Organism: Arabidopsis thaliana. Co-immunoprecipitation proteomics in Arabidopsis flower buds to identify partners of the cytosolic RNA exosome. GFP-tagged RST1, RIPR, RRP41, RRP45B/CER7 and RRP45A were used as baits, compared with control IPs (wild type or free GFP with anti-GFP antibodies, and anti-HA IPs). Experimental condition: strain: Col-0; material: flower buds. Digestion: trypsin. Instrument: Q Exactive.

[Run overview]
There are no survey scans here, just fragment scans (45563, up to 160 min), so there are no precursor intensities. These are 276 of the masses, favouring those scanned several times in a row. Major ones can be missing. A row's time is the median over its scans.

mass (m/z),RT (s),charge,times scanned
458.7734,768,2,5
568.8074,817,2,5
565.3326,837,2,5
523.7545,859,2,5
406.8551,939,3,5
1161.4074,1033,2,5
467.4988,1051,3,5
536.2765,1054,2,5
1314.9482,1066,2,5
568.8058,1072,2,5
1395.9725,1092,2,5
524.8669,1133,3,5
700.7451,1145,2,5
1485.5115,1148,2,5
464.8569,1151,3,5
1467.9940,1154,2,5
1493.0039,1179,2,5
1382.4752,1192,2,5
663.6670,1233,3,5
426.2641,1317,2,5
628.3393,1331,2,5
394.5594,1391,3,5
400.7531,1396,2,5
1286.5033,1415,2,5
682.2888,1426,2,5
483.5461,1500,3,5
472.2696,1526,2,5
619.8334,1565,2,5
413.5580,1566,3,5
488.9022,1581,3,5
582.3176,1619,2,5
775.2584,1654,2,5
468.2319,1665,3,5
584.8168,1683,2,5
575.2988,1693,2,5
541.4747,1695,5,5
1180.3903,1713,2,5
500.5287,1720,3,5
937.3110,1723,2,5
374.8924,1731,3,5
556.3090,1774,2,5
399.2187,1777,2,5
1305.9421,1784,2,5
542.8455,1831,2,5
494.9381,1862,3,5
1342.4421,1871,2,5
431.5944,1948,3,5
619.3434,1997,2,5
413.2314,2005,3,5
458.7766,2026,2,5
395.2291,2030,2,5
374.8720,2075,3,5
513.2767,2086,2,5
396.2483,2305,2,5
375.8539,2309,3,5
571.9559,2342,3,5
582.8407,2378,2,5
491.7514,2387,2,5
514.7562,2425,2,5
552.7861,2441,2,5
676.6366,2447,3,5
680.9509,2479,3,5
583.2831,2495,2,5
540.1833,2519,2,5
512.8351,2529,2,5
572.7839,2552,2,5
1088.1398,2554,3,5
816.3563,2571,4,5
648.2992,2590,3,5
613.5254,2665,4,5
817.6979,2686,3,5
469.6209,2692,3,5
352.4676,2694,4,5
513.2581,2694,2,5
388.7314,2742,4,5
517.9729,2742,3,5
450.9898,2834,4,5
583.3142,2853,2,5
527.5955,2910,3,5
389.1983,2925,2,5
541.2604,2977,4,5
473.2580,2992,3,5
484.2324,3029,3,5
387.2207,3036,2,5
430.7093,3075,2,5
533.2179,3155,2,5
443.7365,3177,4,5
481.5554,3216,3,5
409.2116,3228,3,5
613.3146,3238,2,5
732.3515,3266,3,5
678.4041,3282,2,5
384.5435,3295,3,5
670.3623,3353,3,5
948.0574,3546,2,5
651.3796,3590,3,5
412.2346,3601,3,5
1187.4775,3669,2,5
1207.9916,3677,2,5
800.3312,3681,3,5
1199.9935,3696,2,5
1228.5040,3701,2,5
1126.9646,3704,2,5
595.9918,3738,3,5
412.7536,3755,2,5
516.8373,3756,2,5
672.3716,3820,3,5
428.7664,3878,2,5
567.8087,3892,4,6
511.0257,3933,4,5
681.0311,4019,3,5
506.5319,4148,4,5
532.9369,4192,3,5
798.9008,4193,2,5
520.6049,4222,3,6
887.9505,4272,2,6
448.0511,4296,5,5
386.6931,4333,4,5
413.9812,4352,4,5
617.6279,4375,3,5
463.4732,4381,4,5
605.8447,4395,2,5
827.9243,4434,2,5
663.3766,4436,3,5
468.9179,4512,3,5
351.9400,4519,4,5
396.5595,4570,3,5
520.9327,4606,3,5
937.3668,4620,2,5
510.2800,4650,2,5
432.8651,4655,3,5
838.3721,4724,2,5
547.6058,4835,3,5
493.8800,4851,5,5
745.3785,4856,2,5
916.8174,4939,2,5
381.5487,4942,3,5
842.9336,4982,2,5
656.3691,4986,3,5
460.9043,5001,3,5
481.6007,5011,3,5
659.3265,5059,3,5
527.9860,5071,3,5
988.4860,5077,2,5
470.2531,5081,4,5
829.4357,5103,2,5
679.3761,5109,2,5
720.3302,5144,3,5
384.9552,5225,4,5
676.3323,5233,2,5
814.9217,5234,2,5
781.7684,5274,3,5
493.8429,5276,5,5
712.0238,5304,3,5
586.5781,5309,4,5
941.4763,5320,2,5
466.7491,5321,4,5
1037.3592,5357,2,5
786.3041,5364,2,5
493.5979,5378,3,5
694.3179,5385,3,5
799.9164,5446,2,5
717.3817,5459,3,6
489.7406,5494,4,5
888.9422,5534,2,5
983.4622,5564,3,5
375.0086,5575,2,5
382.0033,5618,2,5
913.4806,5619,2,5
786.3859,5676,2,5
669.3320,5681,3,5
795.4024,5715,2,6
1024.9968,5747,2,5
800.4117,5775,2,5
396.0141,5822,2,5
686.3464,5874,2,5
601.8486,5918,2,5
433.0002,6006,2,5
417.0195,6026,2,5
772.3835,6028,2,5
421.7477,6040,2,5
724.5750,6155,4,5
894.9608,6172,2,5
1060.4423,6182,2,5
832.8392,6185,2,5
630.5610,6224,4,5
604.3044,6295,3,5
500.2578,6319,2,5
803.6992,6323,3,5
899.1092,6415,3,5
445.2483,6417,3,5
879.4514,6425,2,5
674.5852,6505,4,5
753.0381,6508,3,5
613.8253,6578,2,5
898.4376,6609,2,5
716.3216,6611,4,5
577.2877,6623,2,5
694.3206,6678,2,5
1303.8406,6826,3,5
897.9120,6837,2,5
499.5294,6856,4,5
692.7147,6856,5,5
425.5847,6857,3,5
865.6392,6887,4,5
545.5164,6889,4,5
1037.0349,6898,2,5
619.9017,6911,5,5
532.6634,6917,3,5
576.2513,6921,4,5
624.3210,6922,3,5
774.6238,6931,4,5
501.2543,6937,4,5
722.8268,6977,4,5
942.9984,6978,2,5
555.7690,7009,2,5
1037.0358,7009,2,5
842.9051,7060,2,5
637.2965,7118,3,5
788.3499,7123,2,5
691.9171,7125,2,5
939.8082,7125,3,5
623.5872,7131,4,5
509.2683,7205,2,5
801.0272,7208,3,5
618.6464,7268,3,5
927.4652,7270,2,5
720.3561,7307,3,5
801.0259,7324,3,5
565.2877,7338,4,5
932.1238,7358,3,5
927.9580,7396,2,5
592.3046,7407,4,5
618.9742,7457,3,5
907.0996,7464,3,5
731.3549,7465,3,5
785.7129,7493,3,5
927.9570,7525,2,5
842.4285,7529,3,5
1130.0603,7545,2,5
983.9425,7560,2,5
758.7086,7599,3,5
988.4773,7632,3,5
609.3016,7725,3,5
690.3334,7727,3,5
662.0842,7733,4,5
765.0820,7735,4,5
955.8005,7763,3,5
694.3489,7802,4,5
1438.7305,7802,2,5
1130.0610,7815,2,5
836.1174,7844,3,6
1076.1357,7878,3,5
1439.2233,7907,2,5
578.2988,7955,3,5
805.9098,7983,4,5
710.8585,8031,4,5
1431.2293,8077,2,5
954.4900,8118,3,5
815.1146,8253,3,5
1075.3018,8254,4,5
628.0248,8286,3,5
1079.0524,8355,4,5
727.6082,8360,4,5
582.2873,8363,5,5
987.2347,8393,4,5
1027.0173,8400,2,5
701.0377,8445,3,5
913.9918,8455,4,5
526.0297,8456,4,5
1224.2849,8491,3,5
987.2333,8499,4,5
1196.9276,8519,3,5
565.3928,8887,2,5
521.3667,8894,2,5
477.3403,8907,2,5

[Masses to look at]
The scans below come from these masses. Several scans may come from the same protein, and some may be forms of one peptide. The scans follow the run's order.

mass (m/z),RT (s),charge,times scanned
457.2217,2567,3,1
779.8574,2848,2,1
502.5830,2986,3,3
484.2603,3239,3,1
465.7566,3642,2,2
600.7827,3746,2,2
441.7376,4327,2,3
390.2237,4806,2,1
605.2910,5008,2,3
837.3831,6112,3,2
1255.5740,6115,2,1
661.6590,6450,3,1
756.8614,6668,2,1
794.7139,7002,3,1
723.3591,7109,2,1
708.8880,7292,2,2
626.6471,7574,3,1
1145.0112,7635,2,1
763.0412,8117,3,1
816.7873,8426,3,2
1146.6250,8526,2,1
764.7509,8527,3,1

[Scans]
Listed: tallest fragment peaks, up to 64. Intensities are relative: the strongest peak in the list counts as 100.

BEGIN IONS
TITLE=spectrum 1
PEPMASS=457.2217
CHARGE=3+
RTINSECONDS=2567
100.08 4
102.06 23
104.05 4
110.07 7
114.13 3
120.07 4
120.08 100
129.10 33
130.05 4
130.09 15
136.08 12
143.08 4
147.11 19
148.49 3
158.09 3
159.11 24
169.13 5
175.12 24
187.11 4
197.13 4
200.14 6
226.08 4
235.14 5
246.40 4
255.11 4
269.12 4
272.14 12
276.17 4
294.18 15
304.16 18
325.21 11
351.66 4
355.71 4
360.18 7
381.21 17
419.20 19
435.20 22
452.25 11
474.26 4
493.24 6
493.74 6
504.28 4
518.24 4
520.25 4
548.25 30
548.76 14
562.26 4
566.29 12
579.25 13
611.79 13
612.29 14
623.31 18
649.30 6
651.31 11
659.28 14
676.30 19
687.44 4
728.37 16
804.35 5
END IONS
Fragment matches: 147.11 (y1 +K); 294.18 (y2 +F); 381.21 (y3 +S); 452.25 (y4 +A); 566.29 (y5 +N); 623.31 (y6 +G); 611.79 (y11 2+); 562.26 (b4); 676.30 (b5 +N); 804.35 (b7 +AG); 129.10 (y1-H2O); 130.09 (y1-NH3); 659.28 (b5-NH3); 102.06 (imm. E); 120.08 (imm. F); 612.29 (y11 2+ isotope)
Best match: FERENAGNASFK
Chance of being right: 99%
Likely co-fragmented peptide: RDFEENGSMER, charge 3, m/z 457.20; its peaks: 175.12 (y1); 272.14 (b2); 304.16 (y2); 419.20 (b3); 435.20 (y3); 548.25 (b4); 579.25 (y5)

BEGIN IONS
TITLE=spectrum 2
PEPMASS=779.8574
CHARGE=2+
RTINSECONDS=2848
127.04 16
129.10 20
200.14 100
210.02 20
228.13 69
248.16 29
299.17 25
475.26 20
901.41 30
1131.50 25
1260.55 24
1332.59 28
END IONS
Fragment matches: 248.16 (y2 +TK); 901.41 (y7); 1131.50 (y9 +TE); 1260.55 (y10 +E); 228.13 (b2 +NL); 299.17 (b3 +A); 129.10 (y1-H2O); 200.14 (a2)
Best match: NLAETESC(cam)YKDTK
Chance of being right: 90%

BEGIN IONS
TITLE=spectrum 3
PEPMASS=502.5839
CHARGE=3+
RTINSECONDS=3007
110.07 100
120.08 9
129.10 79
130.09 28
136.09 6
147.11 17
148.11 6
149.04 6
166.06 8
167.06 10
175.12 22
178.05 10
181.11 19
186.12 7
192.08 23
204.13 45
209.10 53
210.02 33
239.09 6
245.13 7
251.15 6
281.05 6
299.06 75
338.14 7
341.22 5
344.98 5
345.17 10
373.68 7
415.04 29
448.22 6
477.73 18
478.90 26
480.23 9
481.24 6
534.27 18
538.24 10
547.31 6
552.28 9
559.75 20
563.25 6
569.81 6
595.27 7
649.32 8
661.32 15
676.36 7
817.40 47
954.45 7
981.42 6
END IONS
Fragment matches: 147.11 (y1 +K); 204.13 (y2 +G); 661.32 (y6); 817.40 (y8 +GV); 954.45 (y9 +H); 477.73 (y9 2+); 534.27 (y10 2+ +L); 649.32 (y12 2+ +ET); 478.90 (y13 3+ +H); 209.10 (b2 +AH); 338.14 (b3 +E); 552.28 (b5 +TL); 345.17 (b6 2+ +H); 373.68 (b7 2+ +G); 538.24 (b10 2+ +VDD); 595.27 (b11 2+ +N); 129.10 (y1-H2O); 130.09 (y1-NH3); 186.12 (y2-H2O); 181.11 (a2); 251.15 (int(LH)); 481.24 (int(HETL)); 110.07 (imm. H)
Best match: AHETLHGVDDNIGK
Chance of being right: 99%

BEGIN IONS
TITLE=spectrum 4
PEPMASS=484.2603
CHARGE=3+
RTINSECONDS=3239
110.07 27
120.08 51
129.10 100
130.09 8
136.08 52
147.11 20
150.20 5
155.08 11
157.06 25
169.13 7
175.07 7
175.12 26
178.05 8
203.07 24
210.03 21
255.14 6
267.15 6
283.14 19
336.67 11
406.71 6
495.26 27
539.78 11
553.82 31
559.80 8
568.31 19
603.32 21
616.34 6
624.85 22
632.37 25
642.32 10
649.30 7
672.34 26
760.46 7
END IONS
Fragment matches: 175.12 (y1 +R); 632.37 (y5); 760.46 (y6 +K); 568.31 (y9 2+ +NNF); 624.85 (y10 2+ +L); 203.07 (b2 +SD); 559.80 (y9-NH3 2+); 616.34 (y10-NH3 2+); 175.07 (a2); 120.08 (imm. F)
Best match: SDLNNFKTEVKR
Chance of being right: 90%

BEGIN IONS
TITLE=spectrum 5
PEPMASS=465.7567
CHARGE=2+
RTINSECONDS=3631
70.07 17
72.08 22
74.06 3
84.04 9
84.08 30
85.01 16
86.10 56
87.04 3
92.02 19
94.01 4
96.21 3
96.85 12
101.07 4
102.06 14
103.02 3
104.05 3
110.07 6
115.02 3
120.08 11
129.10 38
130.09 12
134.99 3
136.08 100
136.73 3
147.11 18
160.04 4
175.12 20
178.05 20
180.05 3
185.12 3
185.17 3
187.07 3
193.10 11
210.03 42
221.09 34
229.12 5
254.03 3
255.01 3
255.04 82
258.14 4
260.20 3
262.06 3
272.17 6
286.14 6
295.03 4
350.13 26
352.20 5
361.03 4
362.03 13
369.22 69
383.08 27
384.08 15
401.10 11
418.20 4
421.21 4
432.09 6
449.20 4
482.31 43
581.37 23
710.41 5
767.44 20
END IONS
Fragment matches: 175.12 (y1 +R); 272.17 (y2 +P); 369.22 (y3 +P); 482.31 (y4 +L); 581.37 (y5 +V); 710.41 (y6 +E); 767.44 (y7 +G); 221.09 (b2 +YG); 350.13 (b3 +E); 449.20 (b4 +V); 352.20 (y3-NH3); 193.10 (a2); 421.21 (a4); 187.07 (int(GE)); 229.12 (int(EV)); 286.14 (int(GEV)); 70.07 (imm. P); 72.08 (imm. V); 84.04 (imm. E-H2O); 86.10 (imm. L/I); 102.06 (imm. E); 136.08 (imm. Y)
Best match: YGEVLPPR
Chance of being right: 99%

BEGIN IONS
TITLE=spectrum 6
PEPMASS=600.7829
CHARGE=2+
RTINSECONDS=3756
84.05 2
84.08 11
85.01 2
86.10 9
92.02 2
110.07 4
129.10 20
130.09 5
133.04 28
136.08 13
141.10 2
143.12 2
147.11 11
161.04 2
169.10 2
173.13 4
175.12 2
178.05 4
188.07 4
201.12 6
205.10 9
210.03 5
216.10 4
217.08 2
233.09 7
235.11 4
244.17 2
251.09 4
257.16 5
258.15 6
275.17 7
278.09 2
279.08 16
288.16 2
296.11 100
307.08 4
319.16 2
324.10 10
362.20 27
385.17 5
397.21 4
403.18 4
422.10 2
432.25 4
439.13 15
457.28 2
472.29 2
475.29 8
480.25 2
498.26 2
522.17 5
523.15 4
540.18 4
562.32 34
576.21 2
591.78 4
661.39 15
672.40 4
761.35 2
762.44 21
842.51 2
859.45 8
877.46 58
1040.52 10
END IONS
Fragment matches: 147.11 (y1 +K); 275.17 (y2 +Q); 362.20 (y3 +S); 475.29 (y4 +L); 562.32 (y5 +S); 661.39 (y6 +V); 762.44 (y7 +T); 877.46 (y8 +D); 1040.52 (y9 +Y); 324.10 (b2 +C(cam)Y); 439.13 (b3 +D); 540.18 (b4 +T); 129.10 (y1-H2O); 130.09 (y1-NH3); 257.16 (y2-H2O); 258.15 (y2-NH3); 457.28 (y4-H2O); 859.45 (y8-H2O); 522.17 (b4-H2O); 133.04 (a1); 296.11 (a2); 591.78 (prec-H2O 2+); 173.13 (int(TV-CO)); 201.12 (int(TV)); 216.10 (int(SQ)); 217.08 (int(DT)); 288.16 (int(TVS)); 403.18 (int(DTVS)); 84.05 (imm. Q-NH3); 84.08 (imm. K-NH3); 86.10 (imm. L/I); 136.08 (imm. Y)
Best match: C(cam)YDTVSLSQK
Chance of being right: 99%

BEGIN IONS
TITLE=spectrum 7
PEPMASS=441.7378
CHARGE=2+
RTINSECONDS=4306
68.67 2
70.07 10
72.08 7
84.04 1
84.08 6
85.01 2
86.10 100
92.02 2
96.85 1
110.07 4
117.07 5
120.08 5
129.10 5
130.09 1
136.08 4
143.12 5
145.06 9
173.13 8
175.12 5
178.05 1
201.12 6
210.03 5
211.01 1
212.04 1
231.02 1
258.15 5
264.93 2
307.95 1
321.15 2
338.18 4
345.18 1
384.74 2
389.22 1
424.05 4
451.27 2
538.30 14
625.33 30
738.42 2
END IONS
Fragment matches: 175.12 (y1 +R); 338.18 (y2 +Y); 451.27 (y3 +L); 538.30 (y4 +S); 625.33 (y5 +S); 738.42 (y6 +L); 145.06 (b2 +SG); 258.15 (b3 +L); 345.18 (b4 +S); 321.15 (y2-NH3); 389.22 (y7-H2O 2+); 117.07 (a2); 173.13 (int(LS-CO)); 201.12 (int(LS)); 86.10 (imm. L/I); 136.08 (imm. Y)
Best match: SGLSSLYR
Chance of being right: 99%

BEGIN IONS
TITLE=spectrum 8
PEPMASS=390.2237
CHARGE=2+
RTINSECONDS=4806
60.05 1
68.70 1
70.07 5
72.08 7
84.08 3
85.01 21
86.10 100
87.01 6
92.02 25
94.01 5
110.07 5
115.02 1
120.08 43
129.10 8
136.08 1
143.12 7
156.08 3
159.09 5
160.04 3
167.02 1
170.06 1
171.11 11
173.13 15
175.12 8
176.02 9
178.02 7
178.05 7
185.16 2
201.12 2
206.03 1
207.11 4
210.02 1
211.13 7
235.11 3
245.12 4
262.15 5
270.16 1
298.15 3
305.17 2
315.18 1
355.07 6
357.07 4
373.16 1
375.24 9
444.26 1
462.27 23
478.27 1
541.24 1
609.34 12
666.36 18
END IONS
Fragment matches: 175.12 (y1 +R); 262.15 (y2 +S); 375.24 (y3 +I); 462.27 (y4 +S); 609.34 (y5 +F); 305.17 (y5 2+); 666.36 (y6 +G); 171.11 (b2 +LG); 245.12 (y2-NH3); 444.26 (y4-H2O); 143.12 (a2); 173.13 (int(SI-CO)); 201.12 (int(SI)); 207.11 (int(FS-CO)); 235.11 (int(FS)); 60.05 (imm. S); 86.10 (imm. L/I); 120.08 (imm. F)
Best match: LGFSISR
Chance of being right: 99%

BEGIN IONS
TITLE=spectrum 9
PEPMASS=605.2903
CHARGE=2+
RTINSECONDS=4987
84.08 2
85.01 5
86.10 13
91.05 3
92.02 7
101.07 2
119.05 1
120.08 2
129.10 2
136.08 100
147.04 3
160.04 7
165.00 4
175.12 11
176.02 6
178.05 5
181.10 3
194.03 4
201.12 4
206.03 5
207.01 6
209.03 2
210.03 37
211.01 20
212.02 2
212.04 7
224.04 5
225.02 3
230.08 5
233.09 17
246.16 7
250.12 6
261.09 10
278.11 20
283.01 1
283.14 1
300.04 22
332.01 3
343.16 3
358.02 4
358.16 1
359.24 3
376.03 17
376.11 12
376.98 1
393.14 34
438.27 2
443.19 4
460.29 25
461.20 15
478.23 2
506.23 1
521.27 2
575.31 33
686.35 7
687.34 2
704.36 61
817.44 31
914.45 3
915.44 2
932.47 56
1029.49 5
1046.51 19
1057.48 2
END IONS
Fragment matches: 175.12 (y1 +R); 246.16 (y2 +A); 359.24 (y3 +L); 460.29 (y4 +T); 575.31 (y5 +D); 704.36 (y6 +E); 817.44 (y7 +L); 932.47 (y8 +D); 1046.51 (y9 +N); 278.11 (b2 +YN); 393.14 (b3 +D); 686.35 (y6-H2O); 914.45 (y8-H2O); 915.44 (y8-NH3); 1029.49 (y9-NH3); 261.09 (b2-NH3); 376.11 (b3-NH3); 250.12 (a2); 230.08 (int(ND)); 343.16 (int(NDL)); 358.16 (int(DLE)); 86.10 (imm. L/I); 136.08 (imm. Y)
Best match: YNDLEDTLAR
Chance of being right: 99%

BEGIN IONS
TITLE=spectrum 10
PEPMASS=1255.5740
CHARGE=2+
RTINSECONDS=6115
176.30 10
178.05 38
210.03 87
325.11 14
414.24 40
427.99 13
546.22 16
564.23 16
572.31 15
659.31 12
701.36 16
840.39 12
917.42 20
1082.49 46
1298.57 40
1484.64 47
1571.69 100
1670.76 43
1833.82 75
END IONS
Fragment matches: 414.24 (y4); 572.31 (y6 +SA); 701.36 (y7 +E); 1082.49 (y10 +HED); 1298.57 (y12 +TD); 1484.64 (y14 +SV); 1571.69 (y15 +S); 1670.76 (y16 +V); 1833.82 (y17 +Y); 917.42 (y17 2+); 564.23 (b5); 840.39 (b7 +IY); 546.22 (b5-H2O); 659.31 (b6-H2O)
Best match: TEEGFIYVSSVTDHEDESAPAAR
Chance of being right: 90%

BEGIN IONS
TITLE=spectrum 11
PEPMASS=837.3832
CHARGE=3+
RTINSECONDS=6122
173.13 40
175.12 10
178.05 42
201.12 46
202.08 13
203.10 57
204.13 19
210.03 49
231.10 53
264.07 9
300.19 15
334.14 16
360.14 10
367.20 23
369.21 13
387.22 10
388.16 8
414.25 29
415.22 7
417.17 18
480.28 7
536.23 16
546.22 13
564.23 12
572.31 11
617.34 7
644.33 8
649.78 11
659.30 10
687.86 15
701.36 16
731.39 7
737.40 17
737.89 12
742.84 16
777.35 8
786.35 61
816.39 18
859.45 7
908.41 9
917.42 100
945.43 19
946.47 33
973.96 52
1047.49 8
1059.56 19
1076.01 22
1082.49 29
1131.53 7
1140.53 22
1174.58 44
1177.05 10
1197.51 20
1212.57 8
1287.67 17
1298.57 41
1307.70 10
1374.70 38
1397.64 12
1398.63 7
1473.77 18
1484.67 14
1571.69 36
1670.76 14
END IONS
Same neutral mass as scan 10, at another charge and at about the same time. Shared peaks include that scan's y6, y7, y10, y12, y14, y15, y16 and y17 2+.
Fragment matches: 175.12 (y1 +R); 414.25 (y4 +PAA); 572.31 (y6 +SA); 701.36 (y7 +E); 816.39 (y8 +D); 945.43 (y9 +E); 1082.49 (y10 +H); 1197.51 (y11 +D); 1298.57 (y12 +T); 649.78 (y12 2+); 1397.64 (y13 +V); 1484.67 (y14 +S); 742.84 (y14 2+); 1571.69 (y15 +S); 786.35 (y15 2+); 1670.76 (y16 +V); 917.42 (y17 2+ +Y); 973.96 (y18 2+ +I); 1047.49 (y19 2+ +F); 1076.01 (y20 2+ +G); 1140.53 (y21 2+ +E); 231.10 (b2 +TE); 360.14 (b3 +E); 564.23 (b5 +GF); 1212.57 (b11); 777.35 (y15-H2O 2+); 908.41 (y17-H2O 2+); 1131.53 (y21-H2O 2+); 546.22 (b5-H2O); 659.30 (b6-H2O); 203.10 (a2); 536.23 (a5); 173.13 (int(VT-CO)); 201.12 (int(VT)); 334.14 (int(EGF))
Best match: TEEGFIYVSSVTDHEDESAPAAR
Chance of being right: 99%

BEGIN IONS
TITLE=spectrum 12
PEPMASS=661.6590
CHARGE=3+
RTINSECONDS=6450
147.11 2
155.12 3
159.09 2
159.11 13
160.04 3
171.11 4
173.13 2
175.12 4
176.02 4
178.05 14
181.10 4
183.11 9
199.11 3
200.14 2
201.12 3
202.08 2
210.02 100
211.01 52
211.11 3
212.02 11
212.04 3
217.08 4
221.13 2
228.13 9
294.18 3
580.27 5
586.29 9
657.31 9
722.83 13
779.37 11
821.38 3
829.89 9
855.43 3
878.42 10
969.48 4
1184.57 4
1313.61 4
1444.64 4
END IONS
Fragment matches: 175.12 (y1 +R); 580.27 (y4 +EFE); 855.43 (y6 +FK); 969.48 (y7 +N); 1184.57 (y9 +SQ); 1313.61 (y10 +E); 657.31 (y10 2+); 1444.64 (y11 +M); 722.83 (y11 2+); 779.37 (y12 2+ +L); 829.89 (y13 2+ +T); 878.42 (y14 2+ +P); 228.13 (b2 +LN); 821.38 (y13-NH3 2+); 211.11 (b2-NH3); 200.14 (a2)
Best match: LNPTLMESQNFKEFER
Chance of being right: 99%

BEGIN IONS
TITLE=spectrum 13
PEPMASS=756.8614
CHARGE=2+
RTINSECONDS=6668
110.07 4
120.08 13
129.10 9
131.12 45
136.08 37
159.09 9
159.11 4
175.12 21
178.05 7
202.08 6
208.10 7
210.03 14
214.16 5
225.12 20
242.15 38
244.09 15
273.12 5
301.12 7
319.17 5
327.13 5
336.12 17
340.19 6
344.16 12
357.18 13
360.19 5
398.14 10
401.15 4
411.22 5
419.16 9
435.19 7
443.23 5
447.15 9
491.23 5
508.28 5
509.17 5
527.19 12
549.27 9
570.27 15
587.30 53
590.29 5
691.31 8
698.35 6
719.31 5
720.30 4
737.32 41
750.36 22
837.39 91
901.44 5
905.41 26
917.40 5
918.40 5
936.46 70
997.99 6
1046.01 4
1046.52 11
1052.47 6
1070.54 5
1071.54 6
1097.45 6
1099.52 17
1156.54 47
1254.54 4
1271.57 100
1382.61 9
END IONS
Fragment matches: 175.12 (y1 +R); 587.30 (y4 +PWE); 750.36 (y5 +Y); 837.39 (y6 +S); 936.46 (y7 +V); 1099.52 (y8 +Y); 1156.54 (y9 +G); 1271.57 (y10 +D); 242.15 (b2 +LQ); 357.18 (b3 +D); 570.27 (y4-NH3); 1254.54 (y10-NH3); 1382.61 (y11-NH3); 691.31 (y11-H2O 2+); 225.12 (b2-NH3); 214.16 (a2); 244.09 (int(QD)); 301.12 (int(QDG)); 336.12 (int(DGY)); 435.19 (int(DGYV)); 136.08 (imm. Y); 159.09 (imm. W)
Best match: LQDGYVSYPWER
Chance of being right: 99%

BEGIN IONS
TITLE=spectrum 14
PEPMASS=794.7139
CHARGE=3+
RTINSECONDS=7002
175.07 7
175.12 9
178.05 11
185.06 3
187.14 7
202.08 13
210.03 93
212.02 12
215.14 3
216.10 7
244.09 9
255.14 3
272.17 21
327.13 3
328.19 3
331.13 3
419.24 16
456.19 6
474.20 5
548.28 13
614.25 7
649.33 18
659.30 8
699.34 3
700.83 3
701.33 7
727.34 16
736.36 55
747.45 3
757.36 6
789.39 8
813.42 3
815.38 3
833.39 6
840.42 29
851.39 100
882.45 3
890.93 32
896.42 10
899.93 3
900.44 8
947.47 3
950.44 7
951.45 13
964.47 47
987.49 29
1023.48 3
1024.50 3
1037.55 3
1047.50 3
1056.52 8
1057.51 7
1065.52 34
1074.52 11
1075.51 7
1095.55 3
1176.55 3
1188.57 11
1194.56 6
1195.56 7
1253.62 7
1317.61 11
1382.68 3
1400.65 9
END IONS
Fragment matches: 175.12 (y1 +R); 272.17 (y2 +P); 419.24 (y3 +F); 548.28 (y4 +E); 649.33 (y5 +T); 736.36 (y6 +S); 851.39 (y7 +D); 964.47 (y8 +L); 1065.52 (y9 +T); 1194.56 (y10 +E); 175.07 (b2 +SS); 614.25 (b7); 727.34 (b8 +L); 840.42 (b9 +L); 987.49 (b10 +F); 1074.52 (b11 +S); 1188.57 (b12 +N); 1317.61 (b13 +E); 659.30 (b13 2+); 255.14 (y2-NH3); 833.39 (y7-H2O); 1047.50 (y9-H2O); 1176.55 (y10-H2O); 244.09 (b3-H2O); 1056.52 (b11-H2O); 1400.65 (b14-H2O); 700.83 (b14-H2O 2+); 757.36 (b15-H2O 2+); 815.38 (b16-NH3 2+); 699.34 (a8); 187.14 (int(TL-CO)); 202.08 (int(SN)); 215.14 (int(TL)); 216.10 (int(GGT)); 331.13 (int(SNE)); 1195.56 (y10 isotope)
Best match: SSSGGTHLLFSNETLDSTEFPR
Chance of being right: 99%

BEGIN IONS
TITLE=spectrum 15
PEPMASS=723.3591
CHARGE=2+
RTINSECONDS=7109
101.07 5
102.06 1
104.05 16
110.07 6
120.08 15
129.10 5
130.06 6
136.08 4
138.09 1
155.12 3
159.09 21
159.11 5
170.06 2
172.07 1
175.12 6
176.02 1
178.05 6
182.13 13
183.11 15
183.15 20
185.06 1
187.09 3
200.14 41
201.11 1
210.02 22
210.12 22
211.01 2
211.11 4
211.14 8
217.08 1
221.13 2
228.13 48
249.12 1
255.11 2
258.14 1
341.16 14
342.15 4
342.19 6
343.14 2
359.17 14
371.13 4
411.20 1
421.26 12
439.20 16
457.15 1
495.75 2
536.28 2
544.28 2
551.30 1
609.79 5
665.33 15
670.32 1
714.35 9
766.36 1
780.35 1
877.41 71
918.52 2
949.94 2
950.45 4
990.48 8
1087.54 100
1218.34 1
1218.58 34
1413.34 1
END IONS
Fragment matches: 175.12 (y1 +R); 421.26 (y3 +VF); 536.28 (y4 +D); 665.33 (y5 +E); 780.35 (y6 +D); 877.41 (y7 +P); 439.20 (y7 2+); 990.48 (y8 +L); 495.75 (y8 2+); 1087.54 (y9 +P); 544.28 (y9 2+); 1218.58 (y10 +M); 609.79 (y10 2+); 228.13 (b2 +QV); 359.17 (b3 +M); 210.12 (b2-H2O); 211.11 (b2-NH3); 341.16 (b3-H2O); 342.15 (b3-NH3); 551.30 (b5-H2O); 101.07 (a1); 200.14 (a2); 714.35 (prec-H2O 2+); 183.15 (int(PL-CO)); 211.14 (int(PL)); 457.15 (int(PDED)); 102.06 (imm. E); 104.05 (imm. M); 120.08 (imm. F)
Best match: QVMPLPDEDVFR
Chance of being right: 99%

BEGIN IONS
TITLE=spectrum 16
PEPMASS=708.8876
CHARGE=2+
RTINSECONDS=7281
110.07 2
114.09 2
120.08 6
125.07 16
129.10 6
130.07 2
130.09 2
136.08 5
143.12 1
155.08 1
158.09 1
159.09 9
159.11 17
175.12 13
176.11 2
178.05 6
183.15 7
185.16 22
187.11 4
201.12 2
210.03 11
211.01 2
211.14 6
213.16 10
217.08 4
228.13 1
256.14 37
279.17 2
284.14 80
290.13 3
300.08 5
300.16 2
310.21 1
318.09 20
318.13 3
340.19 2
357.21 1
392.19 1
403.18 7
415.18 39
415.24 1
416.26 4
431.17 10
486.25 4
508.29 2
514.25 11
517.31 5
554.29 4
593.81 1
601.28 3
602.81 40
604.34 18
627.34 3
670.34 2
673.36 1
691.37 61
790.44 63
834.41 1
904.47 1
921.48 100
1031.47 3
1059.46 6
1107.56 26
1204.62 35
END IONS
Fragment matches: 175.12 (y1 +R); 416.26 (y4 +GAI); 517.31 (y5 +T); 604.34 (y6 +S); 691.37 (y7 +S); 790.44 (y8 +V); 921.48 (y9 +M); 1107.56 (y10 +W); 554.29 (y10 2+); 1204.62 (y11 +P); 602.81 (y11 2+); 213.16 (b2 +VL); 310.21 (b3 +P); 627.34 (b5 +WM); 158.09 (y1-NH3); 673.36 (y7-H2O); 593.81 (y11-H2O 2+); 185.16 (a2); 159.11 (int(VS-CO)); 183.15 (int(LP-CO)); 187.11 (int(VS)); 211.14 (int(LP)); 256.14 (int(PW-CO)); 284.14 (int(PW)); 290.13 (int(WM-CO)); 318.13 (int(WM)); 415.18 (int(PWM)); 514.25 (int(PWMV)); 601.28 (int(PWMVS)); 159.09 (imm. W)
Best match: VLPWMVSSTGAIR
Chance of being right: 99%

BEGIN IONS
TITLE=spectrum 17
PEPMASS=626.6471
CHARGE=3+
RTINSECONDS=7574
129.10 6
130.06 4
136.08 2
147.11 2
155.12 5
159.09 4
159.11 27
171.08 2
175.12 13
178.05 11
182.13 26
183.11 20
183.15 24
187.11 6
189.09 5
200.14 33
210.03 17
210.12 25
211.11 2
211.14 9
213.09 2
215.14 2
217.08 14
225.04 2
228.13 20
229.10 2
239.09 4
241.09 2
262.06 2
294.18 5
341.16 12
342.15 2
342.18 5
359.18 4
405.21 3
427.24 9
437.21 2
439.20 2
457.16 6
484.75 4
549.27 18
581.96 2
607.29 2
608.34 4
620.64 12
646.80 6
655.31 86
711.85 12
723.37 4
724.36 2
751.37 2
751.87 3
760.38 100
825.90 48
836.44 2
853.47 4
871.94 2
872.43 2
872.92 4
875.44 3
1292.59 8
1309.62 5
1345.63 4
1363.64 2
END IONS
Relative to scan 15, the neutral mass is about 432.22 Da heavier. Recurring here: that scan's b2, b3 and y1. Moved by the same mass, divided by the ion's charge: that scan's y3 to 853.47 (y6 here), y7 to 1309.62 (y10 here), y7 2+ to 655.31 (y10 2+ here), y8 2+ to 711.85 (y11 2+ here), y9 2+ to 760.38 (y12 2+ here).
Fragment matches: 175.12 (y1 +R); 853.47 (y6); 427.24 (y6 2+); 484.75 (y7 2+ +D); 549.27 (y8 2+ +E); 1309.62 (y10 +PD); 655.31 (y10 2+); 711.85 (y11 2+ +L); 760.38 (y12 2+ +P); 825.90 (y13 2+ +M); 875.44 (y14 2+ +V); 228.13 (b2 +QV); 359.18 (b3 +M); 836.44 (y6-NH3); 1292.59 (y10-NH3); 646.80 (y10-NH3 2+); 751.37 (y12-H2O 2+); 751.87 (y12-NH3 2+); 210.12 (b2-H2O); 211.11 (b2-NH3); 341.16 (b3-H2O); 342.15 (b3-NH3); 439.20 (b4-NH3); 200.14 (a2); 620.64 (prec-H2O 3+); 183.15 (int(PL-CO)); 211.14 (int(PL)); 213.09 (int(PD)); 229.10 (int(MP)); 342.18 (int(MPL)); 457.16 (int(PDED))
Best match: QVMPLPDEDVFRFER
Chance of being right: 99%

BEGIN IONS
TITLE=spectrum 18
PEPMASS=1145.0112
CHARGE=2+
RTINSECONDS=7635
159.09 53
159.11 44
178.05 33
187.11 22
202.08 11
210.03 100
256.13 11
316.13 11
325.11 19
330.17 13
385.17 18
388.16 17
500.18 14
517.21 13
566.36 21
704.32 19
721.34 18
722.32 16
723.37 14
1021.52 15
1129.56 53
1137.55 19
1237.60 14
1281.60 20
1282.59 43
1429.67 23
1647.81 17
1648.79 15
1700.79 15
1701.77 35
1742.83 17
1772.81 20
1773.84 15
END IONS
Fragment matches: -
Best match: none found

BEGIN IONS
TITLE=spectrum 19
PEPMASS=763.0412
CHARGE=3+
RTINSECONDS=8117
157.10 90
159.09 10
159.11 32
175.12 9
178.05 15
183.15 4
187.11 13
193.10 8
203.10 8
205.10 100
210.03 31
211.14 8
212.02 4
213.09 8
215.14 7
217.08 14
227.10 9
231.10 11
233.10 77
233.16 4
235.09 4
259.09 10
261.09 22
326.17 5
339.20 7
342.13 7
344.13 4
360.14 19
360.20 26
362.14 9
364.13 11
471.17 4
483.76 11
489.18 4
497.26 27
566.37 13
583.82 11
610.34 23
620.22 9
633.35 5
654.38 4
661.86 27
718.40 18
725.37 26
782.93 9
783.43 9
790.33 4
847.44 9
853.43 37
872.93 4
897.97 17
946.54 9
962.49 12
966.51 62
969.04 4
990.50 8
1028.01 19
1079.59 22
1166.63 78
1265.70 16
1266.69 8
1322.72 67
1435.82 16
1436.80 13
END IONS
Fragment matches: 175.12 (y1 +R); 360.20 (y3 +GQ); 497.26 (y4 +H); 610.34 (y5 +L); 725.37 (y6 +D); 853.43 (y7 +Q); 966.51 (y8 +L); 483.76 (y8 2+); 1079.59 (y9 +I); 1166.63 (y10 +S); 583.82 (y10 2+); 1265.70 (y11 +V); 633.35 (y11 2+); 1322.72 (y12 +G); 661.86 (y12 2+); 1435.82 (y13 +I); 718.40 (y13 2+); 782.93 (y14 2+ +E); 847.44 (y15 2+ +E); 897.97 (y16 2+ +T); 962.49 (y17 2+ +E); 1028.01 (y18 2+ +M); 233.10 (b2 +TM); 364.13 (b3 +M); 205.10 (a2); 157.10 (int(GV)); 159.11 (int(VS-CO)); 187.11 (int(VS)); 203.10 (int(ET-CO)); 213.09 (int(ET-H2O)); 231.10 (int(ET)); 259.09 (int(EE)); 261.09 (int(ME)); 342.13 (int(ETE-H2O)); 344.13 (int(MET-H2O)); 360.14 (int(ETE)); 362.14 (int(MET)); 489.18 (int(ETEE)); 783.43 (y14 2+ isotope)
Best match: TMMETEEIGVSILQDLHGQR
Chance of being right: 99%

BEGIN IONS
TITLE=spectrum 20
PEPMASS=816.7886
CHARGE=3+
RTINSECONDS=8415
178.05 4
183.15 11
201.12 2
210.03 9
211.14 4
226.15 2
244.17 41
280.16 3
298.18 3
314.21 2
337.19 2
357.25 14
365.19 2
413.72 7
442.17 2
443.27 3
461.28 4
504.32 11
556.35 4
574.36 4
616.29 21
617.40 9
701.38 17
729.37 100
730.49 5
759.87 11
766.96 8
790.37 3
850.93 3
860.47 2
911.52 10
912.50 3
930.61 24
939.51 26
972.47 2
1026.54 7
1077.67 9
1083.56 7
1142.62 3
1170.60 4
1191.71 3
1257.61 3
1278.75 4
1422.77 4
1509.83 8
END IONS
Fragment matches: 244.17 (y2 +PK); 357.25 (y3 +L); 504.32 (y4 +F); 617.40 (y5 +L); 730.49 (y6 +I); 930.61 (y8 +LS); 1077.67 (y9 +F); 1191.71 (y10 +N); 1278.75 (y11 +S); 1422.77 (y13 +GS); 1509.83 (y14 +S); 860.47 (y16 2+ +PI); 616.29 (b5); 729.37 (b6 +L); 365.19 (b6 2+); 413.72 (b7 2+ +P); 939.51 (b8 +I); 1026.54 (b9 +S); 1083.56 (b10 +G); 1170.60 (b11 +S); 1257.61 (b12 +S); 759.87 (b14 2+ +NF); 226.15 (y2-H2O); 850.93 (b16-H2O 2+); 1142.62 (b21-H2O 2+); 701.38 (a6); 911.52 (a8); 183.15 (int(LP-CO)); 201.12 (int(IS)); 211.14 (int(LP)); 280.16 (int(PIS-H2O)); 298.18 (int(PIS)); 314.21 (int(LSI)); 461.28 (int(FLSI))
Best match: RMQEALPISGSSNFLSILFLPK
Chance of being right: 90%

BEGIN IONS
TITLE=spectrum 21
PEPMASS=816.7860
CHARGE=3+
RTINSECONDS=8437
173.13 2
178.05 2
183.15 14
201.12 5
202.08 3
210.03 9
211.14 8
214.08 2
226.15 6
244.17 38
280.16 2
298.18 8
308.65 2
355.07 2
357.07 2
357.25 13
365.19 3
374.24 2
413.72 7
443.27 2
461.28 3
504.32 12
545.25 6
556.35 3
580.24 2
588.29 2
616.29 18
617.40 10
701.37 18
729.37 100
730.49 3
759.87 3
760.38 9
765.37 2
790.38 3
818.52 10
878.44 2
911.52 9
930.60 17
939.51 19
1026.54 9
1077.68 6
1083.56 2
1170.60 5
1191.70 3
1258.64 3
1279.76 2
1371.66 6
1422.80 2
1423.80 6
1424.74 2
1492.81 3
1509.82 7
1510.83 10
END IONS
Same precursor as scan 20 and at about the same time. Shared peaks include that scan's y4, y5, y6, y8, y9, y10, y13 and y14.
Fragment matches: 244.17 (y2 +PK); 357.25 (y3 +L); 504.32 (y4 +F); 617.40 (y5 +L); 730.49 (y6 +I); 930.60 (y8 +LS); 1077.68 (y9 +F); 1191.70 (y10 +N); 1422.80 (y13 +GSS); 1509.82 (y14 +S); 545.25 (b4); 616.29 (b5 +A); 308.65 (b5 2+); 729.37 (b6 +L); 365.19 (b6 2+); 413.72 (b7 2+ +P); 939.51 (b8 +I); 1026.54 (b9 +S); 1083.56 (b10 +G); 1170.60 (b11 +S); 1371.66 (b13 +SN); 759.87 (b14 2+ +F); 226.15 (y2-H2O); 1492.81 (y14-NH3); 701.37 (a6); 911.52 (a8); 173.13 (int(IS-CO)); 183.15 (int(LP-CO)); 201.12 (int(IS)); 202.08 (int(SN)); 211.14 (int(LP)); 280.16 (int(PIS-H2O)); 298.18 (int(PIS)); 374.24 (int(ILF)); 461.28 (int(FLSI)); 1510.83 (y14 isotope)
Best match: RMQEALPISGSSNFLSILFLPK
Chance of being right: 99%

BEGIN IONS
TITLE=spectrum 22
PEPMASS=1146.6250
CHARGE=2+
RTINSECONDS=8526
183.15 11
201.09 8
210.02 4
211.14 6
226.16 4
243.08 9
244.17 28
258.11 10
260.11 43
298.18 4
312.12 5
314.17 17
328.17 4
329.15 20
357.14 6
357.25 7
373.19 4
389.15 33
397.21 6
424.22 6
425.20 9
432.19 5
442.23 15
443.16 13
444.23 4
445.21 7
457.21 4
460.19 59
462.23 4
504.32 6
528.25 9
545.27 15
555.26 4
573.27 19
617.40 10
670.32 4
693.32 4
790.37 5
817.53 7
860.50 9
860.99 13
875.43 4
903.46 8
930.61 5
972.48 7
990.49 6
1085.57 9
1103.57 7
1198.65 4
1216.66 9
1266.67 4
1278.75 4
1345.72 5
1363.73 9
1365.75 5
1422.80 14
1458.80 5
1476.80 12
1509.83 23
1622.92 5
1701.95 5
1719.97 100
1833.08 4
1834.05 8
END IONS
Relative to scan 21, this peptide measures about 156.10 Da lighter. The peaks in common include scan 21's y2, y3, y4, y5, y8, y13 and y14. Shifted by that mass: scan 21's b4 to 389.15 (b3 here), b5 to 460.19 (b4 here), b6 to 573.27 (b5 here).
Fragment matches: 244.17 (y2 +PK); 357.25 (y3 +L); 504.32 (y4 +F); 617.40 (y5 +L); 817.53 (y7 +SI); 930.61 (y8 +L); 1278.75 (y11 +SNF); 1422.80 (y13 +GS); 1509.83 (y14 +S); 1622.92 (y15 +I); 1719.97 (y16 +P); 860.50 (y16 2+); 1833.08 (y17 +L); 260.11 (b2 +MQ); 389.15 (b3 +E); 460.19 (b4 +A); 573.27 (b5 +L); 670.32 (b6 +P); 226.16 (y2-H2O); 1701.95 (y16-H2O); 243.08 (b2-NH3); 443.16 (b4-NH3); 555.26 (b5-H2O); 432.19 (a4); 545.27 (a5); 183.15 (int(LP-CO)); 201.09 (int(EA)); 211.14 (int(LP)); 258.11 (int(QE)); 298.18 (int(PIS)); 314.17 (int(EAL)); 329.15 (int(QEA)); 442.23 (int(QEAL)); 462.23 (int(SNFL))
Best match: MQEALPISGSSNFLSILFLPK
Chance of being right: 99%

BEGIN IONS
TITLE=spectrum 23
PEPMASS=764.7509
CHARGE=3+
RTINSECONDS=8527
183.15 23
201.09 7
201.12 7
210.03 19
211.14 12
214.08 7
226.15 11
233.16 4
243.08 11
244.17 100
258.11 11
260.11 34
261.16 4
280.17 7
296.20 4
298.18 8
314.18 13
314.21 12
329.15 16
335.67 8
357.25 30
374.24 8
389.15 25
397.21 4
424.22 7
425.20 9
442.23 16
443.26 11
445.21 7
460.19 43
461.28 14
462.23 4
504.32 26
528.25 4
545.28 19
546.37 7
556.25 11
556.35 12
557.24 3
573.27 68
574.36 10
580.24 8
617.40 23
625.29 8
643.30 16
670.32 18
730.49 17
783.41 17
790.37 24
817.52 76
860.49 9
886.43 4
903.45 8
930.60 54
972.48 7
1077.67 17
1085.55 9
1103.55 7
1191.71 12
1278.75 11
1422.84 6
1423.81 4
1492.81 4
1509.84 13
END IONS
Same neutral mass as scan 22, in a different charge state and at about the same time. The peaks in common include that scan's y3, y4, y5, y7, y8, y11, y14 and y16 2+.
Fragment matches: 244.17 (y2 +PK); 357.25 (y3 +L); 504.32 (y4 +F); 617.40 (y5 +L); 730.49 (y6 +I); 817.52 (y7 +S); 930.60 (y8 +L); 1077.67 (y9 +F); 1191.71 (y10 +N); 1278.75 (y11 +S); 1509.84 (y14 +SGS); 860.49 (y16 2+ +PI); 260.11 (b2 +MQ); 389.15 (b3 +E); 460.19 (b4 +A); 573.27 (b5 +L); 670.32 (b6 +P); 783.41 (b7 +I); 226.15 (y2-H2O); 1492.81 (y14-NH3); 243.08 (b2-NH3); 556.25 (b5-NH3); 545.28 (a5); 183.15 (int(LP-CO)); 201.09 (int(EA)); 201.12 (int(IS)); 211.14 (int(LP)); 233.16 (int(FL-CO)); 258.11 (int(QE)); 261.16 (int(FL)); 280.17 (int(PIS-H2O)); 296.20 (int(LSI-H2O)); 298.18 (int(PIS)); 314.21 (int(LSI)); 329.15 (int(QEA)); 374.24 (int(ILF)); 442.23 (int(QEAL)); 461.28 (int(FLSI)); 462.23 (int(SNFL))
Best match: MQEALPISGSSNFLSILFLPK
Chance of being right: 99%

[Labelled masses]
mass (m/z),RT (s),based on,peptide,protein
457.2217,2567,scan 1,FERENAGNASFK,Uncharacterized protein At4g12070/F16J13_140 (Q94B03)
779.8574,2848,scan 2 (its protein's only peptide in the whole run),NLAETESC(cam)YKDTK,PNSL3 (rests on one peptide)
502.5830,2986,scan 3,AHETLHGVDDNIGK,VTI11
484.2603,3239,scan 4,SDLNNFKTEVKR,VTI11 (or a close relative)
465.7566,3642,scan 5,YGEVLPPR,Uncharacterized protein At4g12070/F16J13_140 (Q94B03)
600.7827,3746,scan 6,C(cam)YDTVSLSQK,Uncharacterized protein At4g12070/F16J13_140 (Q94B03)
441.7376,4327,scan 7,SGLSSLYR,Uncharacterized protein At4g12070/F16J13_140 (Q94B03)
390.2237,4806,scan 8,LGFSISR,Uncharacterized protein At4g12070/F16J13_140 (Q94B03)
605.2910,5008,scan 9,YNDLEDTLAR,Uncharacterized protein At4g12070/F16J13_140 (Q94B03)
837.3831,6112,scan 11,TEEGFIYVSSVTDHEDESAPAAR,Uncharacterized protein At4g12070/F16J13_140 (Q94B03)
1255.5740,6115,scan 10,TEEGFIYVSSVTDHEDESAPAAR,Uncharacterized protein At4g12070/F16J13_140 (Q94B03)
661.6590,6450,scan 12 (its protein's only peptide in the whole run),LNPTLMESQNFKEFER,BAM2 (rests on one peptide)
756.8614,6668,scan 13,LQDGYVSYPWER,Uncharacterized protein At4g12070/F16J13_140 (Q94B03)
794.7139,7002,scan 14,SSSGGTHLLFSNETLDSTEFPR,Uncharacterized protein At4g12070/F16J13_140 (Q94B03)
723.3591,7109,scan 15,QVMPLPDEDVFR,Uncharacterized protein At4g12070/F16J13_140 (Q94B03)
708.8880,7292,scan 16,VLPWMVSSTGAIR,Uncharacterized protein At4g12070/F16J13_140 (Q94B03)
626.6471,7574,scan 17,QVMPLPDEDVFRFER,Uncharacterized protein At4g12070/F16J13_140 (Q94B03)
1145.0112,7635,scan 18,no label,-
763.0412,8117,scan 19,TMMETEEIGVSILQDLHGQR,VTI11
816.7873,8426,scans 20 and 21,RMQEALPISGSSNFLSILFLPK,Uncharacterized protein At4g12070/F16J13_140 (Q94B03)
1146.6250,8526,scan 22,MQEALPISGSSNFLSILFLPK,Uncharacterized protein At4g12070/F16J13_140 (Q94B03)
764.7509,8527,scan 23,MQEALPISGSSNFLSILFLPK,Uncharacterized protein At4g12070/F16J13_140 (Q94B03)

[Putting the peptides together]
- Scans 1, 5, 6, 7, 8, 9, 10, 11, 13, 14, 15, 16, 17, 20, 21, 22 and 23: 14 peptides of Uncharacterized protein At4g12070/F16J13_140 (At4g12070, Q94B03). These scans cover residues 156-189, 200-209, 304-341, 360-382, 414-443 and 449-472 of its 483 residues.
- Scans 3, 4 and 19: 3 peptides of Vesicle transport v-SNARE 11 (VTI11, Q9SEL6). These scans cover residues 79-90, 143-162 and 168-181 of its 221 residues. 1 of the peptides could also come from a close relative.